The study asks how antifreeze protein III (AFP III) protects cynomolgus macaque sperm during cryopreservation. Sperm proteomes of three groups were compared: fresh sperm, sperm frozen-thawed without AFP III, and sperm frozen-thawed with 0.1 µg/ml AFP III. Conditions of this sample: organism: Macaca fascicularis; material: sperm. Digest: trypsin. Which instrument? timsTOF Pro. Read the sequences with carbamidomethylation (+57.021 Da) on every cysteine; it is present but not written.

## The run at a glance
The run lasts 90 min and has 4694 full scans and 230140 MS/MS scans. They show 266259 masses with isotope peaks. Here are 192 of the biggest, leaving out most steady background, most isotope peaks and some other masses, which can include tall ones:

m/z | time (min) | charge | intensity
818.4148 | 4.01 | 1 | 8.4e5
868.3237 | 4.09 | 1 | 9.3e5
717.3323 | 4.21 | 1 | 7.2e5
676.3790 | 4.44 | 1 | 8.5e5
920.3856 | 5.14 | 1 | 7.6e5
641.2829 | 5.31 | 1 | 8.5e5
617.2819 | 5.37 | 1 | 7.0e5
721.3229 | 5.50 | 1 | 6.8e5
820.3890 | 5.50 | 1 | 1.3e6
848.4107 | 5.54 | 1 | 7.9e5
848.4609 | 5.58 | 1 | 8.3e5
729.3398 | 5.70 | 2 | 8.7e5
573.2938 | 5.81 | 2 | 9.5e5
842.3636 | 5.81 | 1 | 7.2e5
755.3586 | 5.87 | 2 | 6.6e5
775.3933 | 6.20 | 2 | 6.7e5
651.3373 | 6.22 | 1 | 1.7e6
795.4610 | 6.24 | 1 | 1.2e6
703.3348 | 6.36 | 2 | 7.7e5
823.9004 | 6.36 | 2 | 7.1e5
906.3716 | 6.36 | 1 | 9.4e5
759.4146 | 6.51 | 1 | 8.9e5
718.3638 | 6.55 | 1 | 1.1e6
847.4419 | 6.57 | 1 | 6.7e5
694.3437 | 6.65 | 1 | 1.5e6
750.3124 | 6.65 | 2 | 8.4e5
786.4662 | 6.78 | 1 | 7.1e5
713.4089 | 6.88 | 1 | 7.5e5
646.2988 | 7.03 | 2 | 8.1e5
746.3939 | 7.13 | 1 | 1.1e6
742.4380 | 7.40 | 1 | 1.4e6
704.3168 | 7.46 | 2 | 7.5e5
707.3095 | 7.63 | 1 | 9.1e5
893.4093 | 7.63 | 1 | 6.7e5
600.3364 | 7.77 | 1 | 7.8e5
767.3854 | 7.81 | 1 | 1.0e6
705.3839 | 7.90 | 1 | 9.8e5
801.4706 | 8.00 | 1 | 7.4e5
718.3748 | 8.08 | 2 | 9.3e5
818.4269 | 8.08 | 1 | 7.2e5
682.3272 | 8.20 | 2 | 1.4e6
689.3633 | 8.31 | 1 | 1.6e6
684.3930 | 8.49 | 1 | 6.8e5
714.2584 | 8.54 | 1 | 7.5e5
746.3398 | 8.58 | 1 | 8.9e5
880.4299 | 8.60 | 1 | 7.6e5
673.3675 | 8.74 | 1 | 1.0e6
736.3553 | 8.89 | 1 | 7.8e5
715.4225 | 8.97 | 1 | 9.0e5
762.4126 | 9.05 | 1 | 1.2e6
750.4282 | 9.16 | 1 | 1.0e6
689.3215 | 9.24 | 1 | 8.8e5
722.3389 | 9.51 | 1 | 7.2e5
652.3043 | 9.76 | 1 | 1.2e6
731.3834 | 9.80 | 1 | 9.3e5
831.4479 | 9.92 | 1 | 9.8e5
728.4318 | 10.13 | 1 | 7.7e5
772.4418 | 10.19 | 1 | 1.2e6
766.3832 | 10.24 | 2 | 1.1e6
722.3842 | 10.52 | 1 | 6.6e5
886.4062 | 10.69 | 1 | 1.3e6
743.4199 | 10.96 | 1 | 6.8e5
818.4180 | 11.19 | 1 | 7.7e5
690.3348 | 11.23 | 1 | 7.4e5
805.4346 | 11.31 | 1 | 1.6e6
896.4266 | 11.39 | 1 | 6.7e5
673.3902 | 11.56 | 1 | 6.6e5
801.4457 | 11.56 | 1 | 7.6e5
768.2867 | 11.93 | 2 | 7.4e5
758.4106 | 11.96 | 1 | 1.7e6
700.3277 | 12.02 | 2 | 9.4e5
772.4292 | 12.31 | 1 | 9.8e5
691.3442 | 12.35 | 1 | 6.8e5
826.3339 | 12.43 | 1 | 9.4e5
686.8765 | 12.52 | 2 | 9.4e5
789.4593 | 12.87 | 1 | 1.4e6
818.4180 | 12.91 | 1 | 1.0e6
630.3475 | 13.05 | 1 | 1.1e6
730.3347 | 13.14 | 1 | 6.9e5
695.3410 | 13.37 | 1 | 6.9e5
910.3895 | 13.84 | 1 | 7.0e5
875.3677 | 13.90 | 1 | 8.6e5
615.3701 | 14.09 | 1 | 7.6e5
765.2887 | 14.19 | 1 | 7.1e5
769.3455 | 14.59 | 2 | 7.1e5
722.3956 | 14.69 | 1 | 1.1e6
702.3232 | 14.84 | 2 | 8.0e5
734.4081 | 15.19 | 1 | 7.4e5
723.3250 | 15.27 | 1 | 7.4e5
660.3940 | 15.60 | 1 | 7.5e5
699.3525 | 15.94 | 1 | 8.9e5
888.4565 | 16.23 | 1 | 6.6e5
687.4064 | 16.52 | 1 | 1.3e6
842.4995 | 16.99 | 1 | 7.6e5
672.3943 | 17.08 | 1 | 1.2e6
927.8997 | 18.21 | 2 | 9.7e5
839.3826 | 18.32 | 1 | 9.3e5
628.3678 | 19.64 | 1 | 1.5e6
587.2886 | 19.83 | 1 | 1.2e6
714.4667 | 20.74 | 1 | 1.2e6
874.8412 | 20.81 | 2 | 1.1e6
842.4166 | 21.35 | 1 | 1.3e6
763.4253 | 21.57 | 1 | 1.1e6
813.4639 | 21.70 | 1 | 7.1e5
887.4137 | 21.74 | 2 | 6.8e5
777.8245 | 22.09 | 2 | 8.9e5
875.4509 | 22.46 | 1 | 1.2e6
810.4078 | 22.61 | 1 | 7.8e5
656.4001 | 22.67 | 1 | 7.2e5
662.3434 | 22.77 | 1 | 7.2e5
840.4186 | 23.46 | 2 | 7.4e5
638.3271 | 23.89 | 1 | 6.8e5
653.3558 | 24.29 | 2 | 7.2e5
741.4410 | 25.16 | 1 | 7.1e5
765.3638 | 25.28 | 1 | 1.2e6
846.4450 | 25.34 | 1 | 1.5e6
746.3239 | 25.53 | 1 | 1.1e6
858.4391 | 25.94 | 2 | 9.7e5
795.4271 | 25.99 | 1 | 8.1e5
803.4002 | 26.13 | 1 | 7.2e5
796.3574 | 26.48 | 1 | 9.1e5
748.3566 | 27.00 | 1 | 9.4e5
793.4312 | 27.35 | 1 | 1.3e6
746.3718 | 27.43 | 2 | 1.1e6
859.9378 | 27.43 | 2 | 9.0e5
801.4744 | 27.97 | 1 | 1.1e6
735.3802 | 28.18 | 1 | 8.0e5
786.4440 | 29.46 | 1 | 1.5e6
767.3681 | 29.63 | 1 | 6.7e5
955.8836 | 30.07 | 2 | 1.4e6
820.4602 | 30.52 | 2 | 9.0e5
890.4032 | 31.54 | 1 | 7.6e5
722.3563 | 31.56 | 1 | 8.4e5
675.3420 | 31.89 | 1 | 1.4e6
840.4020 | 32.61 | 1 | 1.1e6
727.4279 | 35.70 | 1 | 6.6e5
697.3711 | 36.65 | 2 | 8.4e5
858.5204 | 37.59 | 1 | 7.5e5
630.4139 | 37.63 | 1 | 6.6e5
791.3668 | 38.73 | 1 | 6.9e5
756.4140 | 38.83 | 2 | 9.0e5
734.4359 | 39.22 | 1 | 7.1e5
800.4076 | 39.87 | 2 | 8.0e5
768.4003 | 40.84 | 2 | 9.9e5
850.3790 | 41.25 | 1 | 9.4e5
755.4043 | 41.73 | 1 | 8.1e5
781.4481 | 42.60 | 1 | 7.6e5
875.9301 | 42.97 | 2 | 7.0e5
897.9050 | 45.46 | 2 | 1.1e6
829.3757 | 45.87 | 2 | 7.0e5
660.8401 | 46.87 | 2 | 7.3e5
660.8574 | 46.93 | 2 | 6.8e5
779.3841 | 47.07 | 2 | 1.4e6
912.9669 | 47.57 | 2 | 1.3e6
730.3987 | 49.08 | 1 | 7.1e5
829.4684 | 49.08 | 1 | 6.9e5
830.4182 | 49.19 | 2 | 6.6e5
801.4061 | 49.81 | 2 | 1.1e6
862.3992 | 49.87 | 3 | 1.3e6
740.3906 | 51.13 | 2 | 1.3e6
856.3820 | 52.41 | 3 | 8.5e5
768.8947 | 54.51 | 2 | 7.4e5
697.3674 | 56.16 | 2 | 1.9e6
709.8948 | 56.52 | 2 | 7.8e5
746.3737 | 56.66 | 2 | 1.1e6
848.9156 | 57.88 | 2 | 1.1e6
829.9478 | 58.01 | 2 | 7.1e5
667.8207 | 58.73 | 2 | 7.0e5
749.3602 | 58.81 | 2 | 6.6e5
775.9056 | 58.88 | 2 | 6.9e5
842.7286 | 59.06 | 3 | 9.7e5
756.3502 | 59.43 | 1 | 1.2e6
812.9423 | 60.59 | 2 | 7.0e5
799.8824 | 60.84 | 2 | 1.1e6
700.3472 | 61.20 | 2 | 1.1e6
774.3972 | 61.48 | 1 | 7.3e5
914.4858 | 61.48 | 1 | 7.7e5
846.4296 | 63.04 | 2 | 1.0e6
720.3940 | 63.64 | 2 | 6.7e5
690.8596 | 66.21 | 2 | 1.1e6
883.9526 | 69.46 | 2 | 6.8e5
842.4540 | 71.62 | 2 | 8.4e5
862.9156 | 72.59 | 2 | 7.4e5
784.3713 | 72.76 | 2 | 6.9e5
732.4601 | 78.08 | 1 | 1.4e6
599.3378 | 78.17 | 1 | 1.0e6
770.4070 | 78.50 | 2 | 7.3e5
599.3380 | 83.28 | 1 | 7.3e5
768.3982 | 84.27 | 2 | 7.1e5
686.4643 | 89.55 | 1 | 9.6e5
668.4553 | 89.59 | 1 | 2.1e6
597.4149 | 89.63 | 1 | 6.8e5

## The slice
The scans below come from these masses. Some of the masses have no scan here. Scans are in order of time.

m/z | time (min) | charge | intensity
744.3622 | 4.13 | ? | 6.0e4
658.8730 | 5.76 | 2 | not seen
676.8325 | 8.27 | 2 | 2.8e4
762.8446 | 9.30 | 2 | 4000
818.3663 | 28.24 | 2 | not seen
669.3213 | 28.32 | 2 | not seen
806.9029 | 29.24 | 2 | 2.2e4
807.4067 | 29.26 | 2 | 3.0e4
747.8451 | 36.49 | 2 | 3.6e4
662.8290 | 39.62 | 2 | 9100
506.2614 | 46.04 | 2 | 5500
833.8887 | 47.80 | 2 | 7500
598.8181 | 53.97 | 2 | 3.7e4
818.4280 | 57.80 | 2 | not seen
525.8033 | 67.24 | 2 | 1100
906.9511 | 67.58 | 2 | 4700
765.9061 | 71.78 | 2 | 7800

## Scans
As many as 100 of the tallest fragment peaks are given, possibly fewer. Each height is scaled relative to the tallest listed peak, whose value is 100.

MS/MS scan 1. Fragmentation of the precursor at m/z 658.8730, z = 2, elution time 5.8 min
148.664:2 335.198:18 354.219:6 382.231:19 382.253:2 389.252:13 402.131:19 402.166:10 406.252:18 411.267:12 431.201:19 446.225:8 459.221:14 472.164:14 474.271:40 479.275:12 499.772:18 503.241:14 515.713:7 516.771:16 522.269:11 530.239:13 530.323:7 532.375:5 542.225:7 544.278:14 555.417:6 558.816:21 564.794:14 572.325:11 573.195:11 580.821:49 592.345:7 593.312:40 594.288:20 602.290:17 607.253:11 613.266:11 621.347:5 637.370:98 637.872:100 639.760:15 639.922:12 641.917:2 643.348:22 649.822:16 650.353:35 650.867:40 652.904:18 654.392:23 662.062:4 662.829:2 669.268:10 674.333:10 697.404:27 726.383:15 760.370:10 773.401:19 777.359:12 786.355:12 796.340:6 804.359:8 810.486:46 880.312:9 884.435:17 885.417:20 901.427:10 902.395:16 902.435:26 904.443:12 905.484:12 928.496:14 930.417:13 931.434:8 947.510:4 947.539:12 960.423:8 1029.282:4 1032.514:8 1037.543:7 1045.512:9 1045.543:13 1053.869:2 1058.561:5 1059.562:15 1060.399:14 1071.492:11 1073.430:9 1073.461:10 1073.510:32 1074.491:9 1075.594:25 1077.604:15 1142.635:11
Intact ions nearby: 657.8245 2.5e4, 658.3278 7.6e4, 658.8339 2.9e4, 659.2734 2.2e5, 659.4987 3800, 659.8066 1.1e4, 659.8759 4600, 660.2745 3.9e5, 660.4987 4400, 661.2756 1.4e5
Interpreted peaks:
y3+ +TLR 389.252
y5+ +HK(carb) 697.404
y6+ +L 810.486
y7+ +H 947.539
y7++ 474.271
y8+ +Q 1075.594
b7+ 928.496
b9+ +TL 1142.635
y8-NH3+ 1058.561
parent-NH3++ 650.353
Peptide matches:
  LQQHLHK(carb)TLR	40%

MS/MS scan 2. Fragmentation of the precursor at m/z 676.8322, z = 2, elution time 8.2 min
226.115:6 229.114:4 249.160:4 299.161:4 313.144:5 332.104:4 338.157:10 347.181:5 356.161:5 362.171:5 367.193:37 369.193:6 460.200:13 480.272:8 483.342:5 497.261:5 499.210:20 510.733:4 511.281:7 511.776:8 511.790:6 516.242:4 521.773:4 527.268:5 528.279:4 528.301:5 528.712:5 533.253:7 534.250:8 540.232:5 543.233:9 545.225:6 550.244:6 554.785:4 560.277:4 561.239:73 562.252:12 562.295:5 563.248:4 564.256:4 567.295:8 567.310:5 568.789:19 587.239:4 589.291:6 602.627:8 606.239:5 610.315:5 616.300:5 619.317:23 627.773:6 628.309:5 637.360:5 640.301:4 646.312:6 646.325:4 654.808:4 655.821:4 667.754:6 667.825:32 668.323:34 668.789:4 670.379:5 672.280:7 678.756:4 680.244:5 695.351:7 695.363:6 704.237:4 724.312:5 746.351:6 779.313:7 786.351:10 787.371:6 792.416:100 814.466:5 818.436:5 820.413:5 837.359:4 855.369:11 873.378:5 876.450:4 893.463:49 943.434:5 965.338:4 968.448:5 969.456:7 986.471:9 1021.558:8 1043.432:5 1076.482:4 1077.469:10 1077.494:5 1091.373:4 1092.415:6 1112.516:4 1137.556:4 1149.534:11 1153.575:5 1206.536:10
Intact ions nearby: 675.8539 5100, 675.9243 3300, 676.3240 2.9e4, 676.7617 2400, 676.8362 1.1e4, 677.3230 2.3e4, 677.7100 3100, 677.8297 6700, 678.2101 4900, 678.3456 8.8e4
Interpreted peaks:
y3+ +YGK 367.193
y4+ +I 480.272
y5+ +S 567.310
y6+ +Q 695.363
y7+ +P 792.416
y8+ +T 893.463
y9+ +K 1021.558
y9++ 511.281
y10++ +D 568.789
y11++ +T 619.317
b3+ +DTD 332.104
b4+ +K 460.200
b5+ +T 561.239
b7+ +PQ 786.351
b8+ +S 873.378
b9+ +I 986.471
b10+ +Y 1149.534
b11+ +G 1206.536
y8-NH3+ 876.450
y10-NH3++ 560.277
y11-H2O++ 610.315
b5-H2O+ 543.233
b8-H2O+ 855.369
b9-H2O+ 968.448
b9-NH3+ 969.456
a5+ 533.253
parent-H2O++ 667.825
parent-NH3++ 668.323
internal PQ 226.115
internal PQSIY 589.291
internal PQSIYG 646.312
Peptide matches:
  DTDKTPQSIYGK	99%

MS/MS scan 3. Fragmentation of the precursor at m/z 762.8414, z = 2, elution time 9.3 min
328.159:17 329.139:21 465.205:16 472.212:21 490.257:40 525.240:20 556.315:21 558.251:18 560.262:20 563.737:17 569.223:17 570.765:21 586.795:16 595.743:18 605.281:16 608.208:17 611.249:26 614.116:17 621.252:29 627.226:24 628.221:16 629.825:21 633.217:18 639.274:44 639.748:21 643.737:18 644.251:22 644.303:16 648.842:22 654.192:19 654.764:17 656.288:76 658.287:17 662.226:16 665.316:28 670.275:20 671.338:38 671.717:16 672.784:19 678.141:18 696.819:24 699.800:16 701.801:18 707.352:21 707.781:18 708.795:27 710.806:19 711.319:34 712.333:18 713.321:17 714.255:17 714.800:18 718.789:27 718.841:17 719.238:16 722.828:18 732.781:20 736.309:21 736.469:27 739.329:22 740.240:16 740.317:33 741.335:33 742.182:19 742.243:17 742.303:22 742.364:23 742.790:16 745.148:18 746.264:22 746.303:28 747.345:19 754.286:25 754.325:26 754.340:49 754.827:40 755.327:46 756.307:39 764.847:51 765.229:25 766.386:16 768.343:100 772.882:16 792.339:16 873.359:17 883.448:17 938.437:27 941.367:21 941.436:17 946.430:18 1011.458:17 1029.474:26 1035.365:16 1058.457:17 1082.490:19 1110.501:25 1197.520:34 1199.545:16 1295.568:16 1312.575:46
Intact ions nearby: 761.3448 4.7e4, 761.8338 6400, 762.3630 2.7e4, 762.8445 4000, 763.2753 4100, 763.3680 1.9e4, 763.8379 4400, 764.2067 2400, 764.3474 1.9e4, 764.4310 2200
Interpreted peaks:
y4+ 490.257
y6+ +DY 768.343
y8+ +GI 938.437
y10+ +GD 1110.501
y11+ +S 1197.520
y12++ +N 656.288
b3+ +NVN 328.159
b5+ +SG 472.212
b7+ +DG 644.251
y13-H2O++ 696.819
b6-H2O+ 569.223
b7-NH3+ 627.226
b8-H2O+ 739.329
b8-NH3+ 740.317
parent-NH3++ 754.340
Peptide matches:
  NVNSGDGIDYSQQK	95%

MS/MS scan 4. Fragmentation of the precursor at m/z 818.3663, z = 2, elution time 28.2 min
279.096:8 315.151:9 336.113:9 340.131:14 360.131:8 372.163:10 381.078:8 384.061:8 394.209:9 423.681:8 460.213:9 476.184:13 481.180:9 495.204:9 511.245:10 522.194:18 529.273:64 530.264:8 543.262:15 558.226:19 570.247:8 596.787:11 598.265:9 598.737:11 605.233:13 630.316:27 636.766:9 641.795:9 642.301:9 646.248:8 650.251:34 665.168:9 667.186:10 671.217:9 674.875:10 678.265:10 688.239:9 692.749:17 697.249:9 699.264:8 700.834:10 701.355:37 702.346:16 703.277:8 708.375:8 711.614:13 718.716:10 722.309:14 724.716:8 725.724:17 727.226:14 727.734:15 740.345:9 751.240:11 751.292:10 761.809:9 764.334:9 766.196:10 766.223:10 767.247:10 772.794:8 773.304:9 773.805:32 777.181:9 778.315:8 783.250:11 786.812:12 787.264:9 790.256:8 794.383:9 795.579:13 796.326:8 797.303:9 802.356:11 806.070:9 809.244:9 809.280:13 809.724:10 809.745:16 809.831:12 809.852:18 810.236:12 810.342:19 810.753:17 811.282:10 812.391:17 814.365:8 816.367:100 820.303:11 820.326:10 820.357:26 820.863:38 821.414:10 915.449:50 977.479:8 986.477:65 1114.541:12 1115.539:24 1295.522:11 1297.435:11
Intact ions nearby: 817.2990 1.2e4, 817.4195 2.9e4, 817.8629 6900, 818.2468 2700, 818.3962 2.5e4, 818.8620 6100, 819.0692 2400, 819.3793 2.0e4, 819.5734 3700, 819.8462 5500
Interpreted peaks:
y4+ 529.273
y5+ +T 630.316
y6+ +A 701.355
y7+ +D 816.367
y8+ +V 915.449
y9+ +A 986.477
y10+ +Q 1114.541
b2+ +YD 279.096
b3+ +G 336.113
b4+ +W 522.194
b5+ +Q 650.251
b7+ +AV 820.357
y11-NH3++ 642.301
b6-H2O+ 703.277
b7-H2O+ 802.356
parent-NH3++ 809.852
internal GWQ 372.163
Peptide matches:
  YDGWQAVDATPQER	99%

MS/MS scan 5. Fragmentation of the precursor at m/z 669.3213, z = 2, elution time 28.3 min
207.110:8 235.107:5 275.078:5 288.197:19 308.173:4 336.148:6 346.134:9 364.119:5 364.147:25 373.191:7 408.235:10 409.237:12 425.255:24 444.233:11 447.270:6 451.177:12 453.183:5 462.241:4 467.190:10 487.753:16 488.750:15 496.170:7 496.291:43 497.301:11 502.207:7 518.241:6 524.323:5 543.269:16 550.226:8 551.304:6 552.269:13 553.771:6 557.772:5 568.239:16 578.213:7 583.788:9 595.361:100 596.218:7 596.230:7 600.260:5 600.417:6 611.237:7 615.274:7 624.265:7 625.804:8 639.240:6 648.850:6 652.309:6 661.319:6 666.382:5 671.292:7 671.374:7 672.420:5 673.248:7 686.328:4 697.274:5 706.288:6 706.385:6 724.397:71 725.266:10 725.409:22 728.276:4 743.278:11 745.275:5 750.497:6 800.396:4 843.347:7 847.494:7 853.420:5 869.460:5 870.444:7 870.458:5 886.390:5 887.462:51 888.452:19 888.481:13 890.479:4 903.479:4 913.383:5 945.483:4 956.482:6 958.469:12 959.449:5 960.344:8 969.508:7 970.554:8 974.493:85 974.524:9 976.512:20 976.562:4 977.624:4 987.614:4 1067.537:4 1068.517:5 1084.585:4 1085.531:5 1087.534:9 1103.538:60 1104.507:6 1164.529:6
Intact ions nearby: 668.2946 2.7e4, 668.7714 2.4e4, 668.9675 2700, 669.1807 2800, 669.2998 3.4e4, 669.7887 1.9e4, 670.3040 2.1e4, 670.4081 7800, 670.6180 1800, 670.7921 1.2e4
Interpreted peaks:
y2+ +LR 288.197
y3+ +H 425.255
y4+ +A 496.291
y5+ +V 595.361
y6+ +E 724.397
y7+ +Y 887.462
y7++ 444.233
y8+ +S 974.493
y8++ 487.753
y9+ +E 1103.538
y9++ 552.269
y10++ +F 625.804
b2+ +SF 235.107
b3+ +E 364.147
b4+ +S 451.177
b6+ +YE 743.278
b8+ +VA 913.383
y3-NH3+ 408.235
y6-H2O+ 706.385
y7-H2O+ 869.460
y7-NH3+ 870.444
y8-H2O+ 956.482
y9-H2O+ 1085.531
y9-H2O++ 543.269
b3-H2O+ 346.134
b5-H2O+ 596.230
b6-H2O+ 725.266
a2+ 207.110
a3+ 336.148
y7-H2O+ isotope 870.458
Peptide matches:
  SFESYEVAHLR	99%

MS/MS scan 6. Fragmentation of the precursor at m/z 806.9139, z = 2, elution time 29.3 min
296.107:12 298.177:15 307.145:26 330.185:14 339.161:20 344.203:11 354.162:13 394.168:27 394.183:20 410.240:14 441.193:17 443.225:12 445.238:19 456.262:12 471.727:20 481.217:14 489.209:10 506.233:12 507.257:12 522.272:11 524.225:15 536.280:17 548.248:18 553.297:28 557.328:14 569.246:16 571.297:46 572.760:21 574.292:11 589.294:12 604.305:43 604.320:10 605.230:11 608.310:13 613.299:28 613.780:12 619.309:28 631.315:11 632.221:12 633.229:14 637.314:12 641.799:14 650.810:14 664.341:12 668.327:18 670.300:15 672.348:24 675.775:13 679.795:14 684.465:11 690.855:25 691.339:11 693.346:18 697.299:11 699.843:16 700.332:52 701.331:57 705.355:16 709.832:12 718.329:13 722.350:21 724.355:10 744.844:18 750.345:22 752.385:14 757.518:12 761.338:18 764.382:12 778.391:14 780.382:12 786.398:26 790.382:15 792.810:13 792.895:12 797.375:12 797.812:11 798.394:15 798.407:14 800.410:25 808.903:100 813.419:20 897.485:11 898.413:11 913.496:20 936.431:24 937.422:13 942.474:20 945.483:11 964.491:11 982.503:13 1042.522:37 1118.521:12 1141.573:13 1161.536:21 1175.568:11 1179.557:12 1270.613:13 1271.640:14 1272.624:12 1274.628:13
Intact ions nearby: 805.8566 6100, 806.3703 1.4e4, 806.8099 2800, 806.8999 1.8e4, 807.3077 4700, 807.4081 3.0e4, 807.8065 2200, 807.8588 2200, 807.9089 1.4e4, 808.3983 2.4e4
Interpreted peaks:
y5+ 631.315
y6+ +S(-h2o) 700.332
y7+ +L 813.419
y9+ +TQ 1042.522
y10+ +V 1141.573
y11+ +E 1270.613
y12++ +Q 699.843
b5+ 571.297
b6+ +T 672.348
b7+ +Q 800.410
b8+ +L 913.496
b9+ +S(-h2o) 982.503
y5-H2O+ 613.299
y12-H2O++ 690.855
y12-NH3++ 691.339
b5-H2O+ 553.297
b9-H2O+ 964.491
parent-NH3++ 798.407
Peptide matches:
  TLQEVTQLS(-h2o)QEAQR	65%
  TLQEVTQLSQE(-h2o)AQR	20%

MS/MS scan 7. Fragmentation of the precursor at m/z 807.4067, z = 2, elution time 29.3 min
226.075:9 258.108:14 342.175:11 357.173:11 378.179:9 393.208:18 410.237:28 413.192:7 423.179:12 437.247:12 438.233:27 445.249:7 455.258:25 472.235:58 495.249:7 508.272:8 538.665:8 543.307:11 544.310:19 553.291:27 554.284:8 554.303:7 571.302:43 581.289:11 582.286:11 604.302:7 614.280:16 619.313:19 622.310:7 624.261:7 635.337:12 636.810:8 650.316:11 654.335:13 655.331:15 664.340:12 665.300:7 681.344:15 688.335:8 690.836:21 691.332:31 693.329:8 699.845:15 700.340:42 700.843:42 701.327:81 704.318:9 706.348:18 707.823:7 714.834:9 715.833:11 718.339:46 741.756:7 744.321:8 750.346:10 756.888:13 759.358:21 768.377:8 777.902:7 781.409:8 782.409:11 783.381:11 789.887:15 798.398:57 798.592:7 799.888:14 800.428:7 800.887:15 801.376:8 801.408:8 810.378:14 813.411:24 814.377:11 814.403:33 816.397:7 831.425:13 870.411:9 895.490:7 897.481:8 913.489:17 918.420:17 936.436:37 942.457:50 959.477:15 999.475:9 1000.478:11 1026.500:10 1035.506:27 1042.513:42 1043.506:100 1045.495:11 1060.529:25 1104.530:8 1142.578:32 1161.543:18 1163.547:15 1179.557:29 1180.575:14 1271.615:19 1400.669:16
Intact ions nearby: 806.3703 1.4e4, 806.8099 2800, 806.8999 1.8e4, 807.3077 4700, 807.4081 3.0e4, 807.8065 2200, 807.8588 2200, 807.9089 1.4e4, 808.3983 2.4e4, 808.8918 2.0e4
Interpreted peaks:
y5+ 614.280
y6+ +S 701.327
y7+ +L 814.403
y8+ +Q 942.457
y9+ +T 1043.506
y10+ +V 1142.578
y11+ +E 1271.615
y12++ +Q 700.340
y13++ +L 756.888
b4+ 472.235
b5+ +V 571.302
b7+ +TQ 800.428
b8+ +L 913.489
y9-NH3+ 1026.500
y12-H2O++ 691.332
b5-H2O+ 553.291
b5-NH3+ 554.284
b6-H2O+ 654.335
b6-NH3+ 655.331
b7-H2O+ 782.409
b7-NH3+ 783.381
b8-H2O+ 895.490
a5+ 543.307
parent-H2O++ 798.398
internal QEV 357.173
y12++ isotope 700.843
Peptide matches:
  TLQEVTQLSQ(-nh3)EAQR	35%
  TLQEVTQLSQEAQ(-nh3)R	35%

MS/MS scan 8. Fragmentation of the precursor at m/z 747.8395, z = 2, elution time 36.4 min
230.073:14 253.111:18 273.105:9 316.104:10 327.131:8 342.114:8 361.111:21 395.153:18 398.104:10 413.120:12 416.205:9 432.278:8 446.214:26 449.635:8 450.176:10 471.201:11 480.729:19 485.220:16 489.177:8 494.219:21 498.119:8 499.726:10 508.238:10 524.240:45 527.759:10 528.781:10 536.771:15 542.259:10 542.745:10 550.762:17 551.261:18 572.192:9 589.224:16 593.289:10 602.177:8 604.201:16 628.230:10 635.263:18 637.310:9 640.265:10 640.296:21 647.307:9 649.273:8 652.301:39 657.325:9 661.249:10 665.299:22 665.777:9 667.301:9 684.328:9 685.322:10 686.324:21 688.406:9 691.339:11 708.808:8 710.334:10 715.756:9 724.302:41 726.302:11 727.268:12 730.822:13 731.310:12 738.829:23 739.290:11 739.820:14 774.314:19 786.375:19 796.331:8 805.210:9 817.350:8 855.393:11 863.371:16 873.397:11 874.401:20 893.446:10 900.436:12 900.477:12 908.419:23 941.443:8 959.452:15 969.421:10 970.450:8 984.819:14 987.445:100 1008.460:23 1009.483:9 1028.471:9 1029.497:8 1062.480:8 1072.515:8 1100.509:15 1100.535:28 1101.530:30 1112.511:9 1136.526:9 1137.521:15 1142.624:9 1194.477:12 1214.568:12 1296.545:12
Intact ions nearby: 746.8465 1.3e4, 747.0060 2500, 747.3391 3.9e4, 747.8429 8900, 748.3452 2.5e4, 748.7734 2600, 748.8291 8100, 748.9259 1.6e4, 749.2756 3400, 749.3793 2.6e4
Interpreted peaks:
y3+ +NDF 395.153
y4+ +I 508.238
b6+ 685.322
b7+ +T 786.375
b8+ +S 873.397
b9+ +N 987.445
b9++ 494.219
b10+ +I 1100.535
b10++ 550.762
b11+ +N 1214.568
b12++ +D 665.299
b6-H2O+ 667.301
b8-H2O+ 855.393
b9-H2O+ 969.421
b9-H2O++ 485.220
b10-NH3++ 542.259
a6+ 657.325
a9+ 959.452
parent-H2O++ 738.829
b10++ isotope 551.261
b10+ isotope 1101.530
Peptide matches:
  LTGFHETSNINDF	99%

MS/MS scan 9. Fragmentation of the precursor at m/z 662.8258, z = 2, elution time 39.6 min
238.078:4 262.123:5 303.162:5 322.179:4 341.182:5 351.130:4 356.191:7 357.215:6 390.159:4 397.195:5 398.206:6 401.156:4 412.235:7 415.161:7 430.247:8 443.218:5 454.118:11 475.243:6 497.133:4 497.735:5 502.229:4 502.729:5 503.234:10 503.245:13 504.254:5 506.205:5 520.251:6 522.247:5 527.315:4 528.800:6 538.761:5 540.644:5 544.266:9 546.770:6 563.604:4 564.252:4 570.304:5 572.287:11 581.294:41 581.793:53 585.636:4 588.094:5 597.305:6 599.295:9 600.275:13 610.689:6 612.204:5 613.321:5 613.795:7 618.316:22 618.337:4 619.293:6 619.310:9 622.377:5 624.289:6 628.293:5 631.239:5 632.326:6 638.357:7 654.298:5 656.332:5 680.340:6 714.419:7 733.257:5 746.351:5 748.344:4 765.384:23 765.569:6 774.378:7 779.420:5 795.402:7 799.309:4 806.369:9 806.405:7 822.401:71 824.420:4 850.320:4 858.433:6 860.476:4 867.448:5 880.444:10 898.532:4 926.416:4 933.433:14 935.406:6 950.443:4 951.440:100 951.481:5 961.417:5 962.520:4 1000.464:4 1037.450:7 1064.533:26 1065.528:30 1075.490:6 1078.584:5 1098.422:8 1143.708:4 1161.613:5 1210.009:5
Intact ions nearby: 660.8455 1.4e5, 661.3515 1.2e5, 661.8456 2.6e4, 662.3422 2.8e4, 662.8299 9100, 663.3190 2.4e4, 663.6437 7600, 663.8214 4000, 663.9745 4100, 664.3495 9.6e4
Interpreted peaks:
y5+ 618.316
y6+ +F 765.384
y7+ +G 822.401
y8+ +E 951.440
y9+ +L 1064.533
y10++ +P 581.294
b4+ 503.245
b7+ +GFV 806.405
y4-NH3+ 502.229
y6-NH3+ 748.344
y8-H2O+ 933.433
y10-H2O++ 572.287
b3-H2O+ 356.191
y10++ isotope 581.793
y9+ isotope 1065.528
Peptide matches:
  YPLEGFVTENR	99%

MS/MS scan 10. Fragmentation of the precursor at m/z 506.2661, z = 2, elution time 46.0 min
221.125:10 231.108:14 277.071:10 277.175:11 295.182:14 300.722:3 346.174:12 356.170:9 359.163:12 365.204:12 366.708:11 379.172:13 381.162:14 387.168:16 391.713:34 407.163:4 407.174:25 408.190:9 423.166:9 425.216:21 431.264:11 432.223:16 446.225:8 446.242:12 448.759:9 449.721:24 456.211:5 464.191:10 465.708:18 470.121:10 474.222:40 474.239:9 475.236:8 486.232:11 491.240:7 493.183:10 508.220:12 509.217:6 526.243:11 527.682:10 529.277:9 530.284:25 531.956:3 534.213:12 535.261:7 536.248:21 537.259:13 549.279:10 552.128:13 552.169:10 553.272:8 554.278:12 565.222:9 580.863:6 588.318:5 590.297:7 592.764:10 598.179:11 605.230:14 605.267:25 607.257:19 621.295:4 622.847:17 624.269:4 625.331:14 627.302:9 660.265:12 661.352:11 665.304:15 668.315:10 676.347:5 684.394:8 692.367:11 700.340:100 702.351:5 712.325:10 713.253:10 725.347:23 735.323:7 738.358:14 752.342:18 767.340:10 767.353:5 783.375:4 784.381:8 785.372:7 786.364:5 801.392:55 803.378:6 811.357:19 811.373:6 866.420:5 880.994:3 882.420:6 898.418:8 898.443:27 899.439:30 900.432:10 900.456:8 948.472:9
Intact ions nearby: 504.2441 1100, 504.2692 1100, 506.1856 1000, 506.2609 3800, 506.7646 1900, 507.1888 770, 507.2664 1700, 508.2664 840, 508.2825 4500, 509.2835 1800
Interpreted peaks:
y3+ +MFK 425.216
y4+ +Q 553.272
y5+ +F 700.340
y6+ +T 801.392
y7+ +P 898.443
y7++ 449.721
y3-NH3+ 408.190
y4-H2O+ 535.261
y4-NH3+ 536.248
y6-H2O+ 783.375
internal PTF 346.174
internal PTFQM 605.267
y7+ isotope 899.439
Peptide matches:
  IPTFQMFK	98%

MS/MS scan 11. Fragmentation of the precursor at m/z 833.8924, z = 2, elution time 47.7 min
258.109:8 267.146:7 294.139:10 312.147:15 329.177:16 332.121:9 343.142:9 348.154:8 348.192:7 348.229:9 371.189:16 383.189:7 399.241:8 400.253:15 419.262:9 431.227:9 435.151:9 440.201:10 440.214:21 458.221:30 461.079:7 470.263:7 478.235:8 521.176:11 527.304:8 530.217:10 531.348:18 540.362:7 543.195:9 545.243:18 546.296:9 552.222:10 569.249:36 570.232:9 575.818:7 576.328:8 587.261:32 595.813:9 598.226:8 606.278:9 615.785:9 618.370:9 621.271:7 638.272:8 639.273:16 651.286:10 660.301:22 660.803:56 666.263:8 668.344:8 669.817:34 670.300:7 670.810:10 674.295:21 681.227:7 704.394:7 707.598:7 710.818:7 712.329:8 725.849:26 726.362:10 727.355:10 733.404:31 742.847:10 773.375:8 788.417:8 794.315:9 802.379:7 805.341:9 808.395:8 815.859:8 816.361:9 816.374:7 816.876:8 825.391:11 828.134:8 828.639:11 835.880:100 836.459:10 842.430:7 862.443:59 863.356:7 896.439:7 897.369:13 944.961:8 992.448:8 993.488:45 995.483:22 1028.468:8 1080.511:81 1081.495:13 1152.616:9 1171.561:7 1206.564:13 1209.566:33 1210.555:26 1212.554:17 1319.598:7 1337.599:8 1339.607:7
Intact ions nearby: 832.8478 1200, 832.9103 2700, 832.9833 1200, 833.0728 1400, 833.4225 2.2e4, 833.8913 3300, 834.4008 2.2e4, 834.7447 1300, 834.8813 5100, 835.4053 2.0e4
Interpreted peaks:
y5+ 531.348
y6+ +S 618.370
y7+ +D 733.404
y8+ +E 862.443
y9+ +M 993.488
y10+ +S 1080.511
y11+ +E 1209.566
y12+ +Q 1337.599
y13++ +L 725.849
b4+ 458.221
b5+ +E 587.261
b6+ +S 674.295
b7+ +M 805.341
y4-H2O+ 400.253
y12-H2O+ 1319.598
y12-H2O++ 660.301
y12-NH3++ 660.803
b3-H2O+ 312.147
b4-H2O+ 440.214
b5-H2O+ 569.249
b5-NH3+ 570.232
parent-NH3++ 825.391
internal SLQ 329.177
internal LQE 371.189
Peptide matches:
  ESLQESMEDSLATVK	99%

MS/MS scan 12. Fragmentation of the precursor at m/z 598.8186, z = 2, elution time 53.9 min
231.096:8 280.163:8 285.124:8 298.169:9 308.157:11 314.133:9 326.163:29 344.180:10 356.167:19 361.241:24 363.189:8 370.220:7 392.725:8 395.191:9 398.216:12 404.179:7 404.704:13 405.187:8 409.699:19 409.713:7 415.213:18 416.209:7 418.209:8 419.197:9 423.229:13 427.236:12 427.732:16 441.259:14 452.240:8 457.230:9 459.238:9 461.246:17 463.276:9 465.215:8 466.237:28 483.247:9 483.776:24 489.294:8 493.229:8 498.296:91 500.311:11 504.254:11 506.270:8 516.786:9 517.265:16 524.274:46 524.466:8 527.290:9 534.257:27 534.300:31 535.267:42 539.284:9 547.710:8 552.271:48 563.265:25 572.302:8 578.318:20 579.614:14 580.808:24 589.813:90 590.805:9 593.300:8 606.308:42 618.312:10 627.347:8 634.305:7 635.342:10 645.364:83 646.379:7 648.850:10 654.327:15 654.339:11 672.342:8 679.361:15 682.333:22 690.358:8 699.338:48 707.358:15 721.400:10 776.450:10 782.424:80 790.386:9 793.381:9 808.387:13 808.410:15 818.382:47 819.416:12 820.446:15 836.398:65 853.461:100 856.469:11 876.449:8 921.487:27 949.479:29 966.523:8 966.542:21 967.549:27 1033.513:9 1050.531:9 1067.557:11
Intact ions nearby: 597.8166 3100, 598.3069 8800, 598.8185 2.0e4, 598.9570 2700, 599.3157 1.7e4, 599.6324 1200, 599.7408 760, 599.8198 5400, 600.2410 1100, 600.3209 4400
Interpreted peaks:
y3+ +LTK 361.241
y4+ +H 498.296
y5+ +F 645.364
y6+ +H 782.424
y7+ +A 853.461
y7++ 427.236
y8+ +L 966.542
y8++ 483.776
y9++ +T 534.300
b2+ +ET 231.096
b3+ +L 344.180
b4+ +A 415.213
b5+ +H 552.271
b6+ +F 699.338
b7+ +H 836.398
b8+ +L 949.479
b9+ +T 1050.531
y5-H2O+ 627.347
b3-H2O+ 326.163
b5-H2O+ 534.257
b7-H2O+ 818.382
b7-H2O++ 409.699
b8-H2O++ 466.237
a5+ 524.274
a8+ 921.487
parent-H2O++ 589.813
internal AHF 356.167
internal FHL 398.216
internal TLAH 423.229
internal AHFH 493.229
Peptide matches:
  ETLAHFHLTK	99%

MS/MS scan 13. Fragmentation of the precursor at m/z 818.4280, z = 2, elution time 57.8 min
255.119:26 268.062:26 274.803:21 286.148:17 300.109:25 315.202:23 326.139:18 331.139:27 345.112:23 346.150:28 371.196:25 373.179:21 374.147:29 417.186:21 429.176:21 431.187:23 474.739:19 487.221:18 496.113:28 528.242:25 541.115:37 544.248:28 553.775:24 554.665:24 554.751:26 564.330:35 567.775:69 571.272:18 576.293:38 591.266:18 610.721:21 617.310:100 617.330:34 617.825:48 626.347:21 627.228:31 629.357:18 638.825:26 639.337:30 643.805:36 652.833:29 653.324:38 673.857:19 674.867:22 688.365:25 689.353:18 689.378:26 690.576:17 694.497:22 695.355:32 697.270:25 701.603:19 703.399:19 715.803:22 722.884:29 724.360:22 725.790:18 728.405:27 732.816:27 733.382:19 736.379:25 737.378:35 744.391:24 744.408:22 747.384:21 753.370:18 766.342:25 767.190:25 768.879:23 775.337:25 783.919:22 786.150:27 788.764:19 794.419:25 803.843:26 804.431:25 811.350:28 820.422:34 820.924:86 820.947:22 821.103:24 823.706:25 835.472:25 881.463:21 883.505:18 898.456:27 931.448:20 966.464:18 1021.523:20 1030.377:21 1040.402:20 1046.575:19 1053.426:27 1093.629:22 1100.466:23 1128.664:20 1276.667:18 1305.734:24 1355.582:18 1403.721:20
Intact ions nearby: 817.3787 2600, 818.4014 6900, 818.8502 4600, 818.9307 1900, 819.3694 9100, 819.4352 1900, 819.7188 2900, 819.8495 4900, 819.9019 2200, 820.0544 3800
Interpreted peaks:
y12+ 1305.734
y13++ +C 733.382
b3+ +AVC 331.139
b6+ +GGV 544.248
b12++ 652.833
b13+ +V 1403.721
b7-H2O+ 639.337
Peptide matches:
  AVCGGVLVHPQWVLT	35%

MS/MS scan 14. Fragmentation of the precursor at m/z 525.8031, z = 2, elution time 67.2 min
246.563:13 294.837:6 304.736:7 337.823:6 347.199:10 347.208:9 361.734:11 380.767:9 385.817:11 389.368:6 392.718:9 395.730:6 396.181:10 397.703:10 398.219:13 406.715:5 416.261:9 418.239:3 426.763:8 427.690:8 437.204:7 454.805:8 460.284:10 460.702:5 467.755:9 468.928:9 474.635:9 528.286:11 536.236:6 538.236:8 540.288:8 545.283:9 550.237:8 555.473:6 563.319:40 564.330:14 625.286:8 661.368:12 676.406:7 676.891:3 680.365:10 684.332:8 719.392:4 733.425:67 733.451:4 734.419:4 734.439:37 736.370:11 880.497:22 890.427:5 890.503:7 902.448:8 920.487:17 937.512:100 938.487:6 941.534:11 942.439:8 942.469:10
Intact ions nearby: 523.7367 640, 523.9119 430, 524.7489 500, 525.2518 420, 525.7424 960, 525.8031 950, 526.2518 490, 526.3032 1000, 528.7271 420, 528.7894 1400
Interpreted peaks:
y3+ +QIR 416.261
y4+ +F 563.319
y5+ +L 676.406
y6+ +G 733.425
y7+ +F 880.497
y8+ +G 937.512
y8-NH3+ 920.487
Peptide matches:
  IGFGLFQIR	99%

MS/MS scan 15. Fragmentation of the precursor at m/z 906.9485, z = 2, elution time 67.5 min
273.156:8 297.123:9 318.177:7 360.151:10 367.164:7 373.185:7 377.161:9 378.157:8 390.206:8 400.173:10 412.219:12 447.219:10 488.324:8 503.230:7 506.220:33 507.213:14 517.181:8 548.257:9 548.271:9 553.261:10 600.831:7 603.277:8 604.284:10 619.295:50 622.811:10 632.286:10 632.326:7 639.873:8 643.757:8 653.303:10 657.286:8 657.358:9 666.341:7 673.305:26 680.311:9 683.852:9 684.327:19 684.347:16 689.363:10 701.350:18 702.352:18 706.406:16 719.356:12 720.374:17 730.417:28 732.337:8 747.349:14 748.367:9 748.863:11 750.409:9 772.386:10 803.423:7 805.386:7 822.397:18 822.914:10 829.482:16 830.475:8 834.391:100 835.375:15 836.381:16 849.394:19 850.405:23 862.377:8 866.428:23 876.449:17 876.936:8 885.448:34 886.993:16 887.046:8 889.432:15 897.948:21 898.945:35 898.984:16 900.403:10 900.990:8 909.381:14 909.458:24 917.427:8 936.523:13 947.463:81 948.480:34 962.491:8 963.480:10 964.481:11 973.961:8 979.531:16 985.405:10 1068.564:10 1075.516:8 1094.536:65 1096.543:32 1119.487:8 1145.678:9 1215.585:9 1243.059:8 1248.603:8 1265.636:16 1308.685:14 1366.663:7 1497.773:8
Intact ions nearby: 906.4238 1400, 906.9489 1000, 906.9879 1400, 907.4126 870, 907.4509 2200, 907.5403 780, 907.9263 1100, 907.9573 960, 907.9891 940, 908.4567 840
Interpreted peaks:
y4+ 506.220
y5+ +I 619.295
y6+ +Q 747.349
y7+ +S 834.391
y8+ +L 947.463
y9+ +F 1094.536
y10+ +K(carb) 1265.636
y11+ +T 1366.663
y11++ 683.852
y12++ +E 748.367
b3+ +GIF 318.177
b4+ +E 447.219
b5+ +T 548.271
b6+ +K(carb) 719.356
b7+ +F 866.428
b8+ +L 979.531
y3-NH3+ 360.151
y10-NH3+ 1248.603
b6-H2O+ 701.350
b6-NH3+ 702.352
b7-NH3+ 849.394
b8-NH3+ 962.491
parent-H2O++ 897.948
y12++ isotope 748.863
Peptide matches:
  GIFETK(carb)FLSQIESDR	90%

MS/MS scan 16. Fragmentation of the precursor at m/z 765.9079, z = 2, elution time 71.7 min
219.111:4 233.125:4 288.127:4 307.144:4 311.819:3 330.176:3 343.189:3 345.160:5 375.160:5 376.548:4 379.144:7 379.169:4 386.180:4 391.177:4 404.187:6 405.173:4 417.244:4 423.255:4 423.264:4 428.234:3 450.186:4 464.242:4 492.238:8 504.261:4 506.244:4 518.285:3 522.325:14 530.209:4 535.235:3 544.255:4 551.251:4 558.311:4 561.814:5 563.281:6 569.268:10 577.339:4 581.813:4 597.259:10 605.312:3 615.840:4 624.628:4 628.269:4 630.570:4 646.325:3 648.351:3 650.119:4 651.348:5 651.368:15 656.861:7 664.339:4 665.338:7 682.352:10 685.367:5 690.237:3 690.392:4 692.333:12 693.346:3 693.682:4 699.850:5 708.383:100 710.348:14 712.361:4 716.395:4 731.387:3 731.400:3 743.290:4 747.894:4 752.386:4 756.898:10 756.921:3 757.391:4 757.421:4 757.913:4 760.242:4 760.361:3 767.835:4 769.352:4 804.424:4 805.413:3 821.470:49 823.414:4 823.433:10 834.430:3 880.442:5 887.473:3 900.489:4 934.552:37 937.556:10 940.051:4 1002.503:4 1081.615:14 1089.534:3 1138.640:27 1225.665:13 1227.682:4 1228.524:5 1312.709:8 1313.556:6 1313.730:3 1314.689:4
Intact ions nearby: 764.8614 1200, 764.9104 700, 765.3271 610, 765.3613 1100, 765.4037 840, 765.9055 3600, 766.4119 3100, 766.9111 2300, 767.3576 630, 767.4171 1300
Interpreted peaks:
y3+ +LYK 423.264
y4+ +V 522.325
y5+ +E 651.368
y6+ +G 708.383
y7+ +L 821.470
y8+ +L 934.552
y9+ +F 1081.615
y10+ +G 1138.640
y11+ +S 1225.665
y12+ +S 1312.709
y12++ 656.861
b2+ +AF 219.111
b5+ +SSG 450.186
b6+ +F 597.259
b7+ +L 710.348
b8+ +L 823.433
b9+ +G 880.442
y6-H2O+ 690.392
y12-NH3++ 648.351
b3-H2O+ 288.127
b4-H2O+ 375.160
b7-H2O+ 692.333
b8-H2O+ 805.413
a6+ 569.268
a7+ 682.352
parent-H2O++ 756.898
parent-NH3++ 757.391
Peptide matches:
  AFSSGFLLGEVLYK	99%

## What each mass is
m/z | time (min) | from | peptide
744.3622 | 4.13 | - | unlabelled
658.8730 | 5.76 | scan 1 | LQQHLHK(carb)TLR (only a guess)
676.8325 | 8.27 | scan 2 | DTDKTPQSIYGK
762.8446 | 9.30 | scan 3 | NVNSGDGIDYSQQK
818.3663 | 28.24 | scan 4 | YDGWQAVDATPQER
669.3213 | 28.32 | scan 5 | SFESYEVAHLR
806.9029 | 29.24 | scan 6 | TLQEVTQLS(-h2o)QEAQR (site uncertain)
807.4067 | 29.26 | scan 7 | TLQEVTQLSQ(-nh3)EAQR (only a guess)
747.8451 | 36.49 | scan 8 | LTGFHETSNINDF
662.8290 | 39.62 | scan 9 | YPLEGFVTENR
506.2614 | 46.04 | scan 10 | IPTFQMFK
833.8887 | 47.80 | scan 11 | ESLQESMEDSLATVK
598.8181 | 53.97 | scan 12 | ETLAHFHLTK
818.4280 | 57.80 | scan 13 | AVCGGVLVHPQWVLT (only a guess)
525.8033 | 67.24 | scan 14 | IGFGLFQIR
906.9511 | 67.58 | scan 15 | GIFETK(carb)FLSQIESDR
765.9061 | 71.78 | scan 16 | AFSSGFLLGEVLYK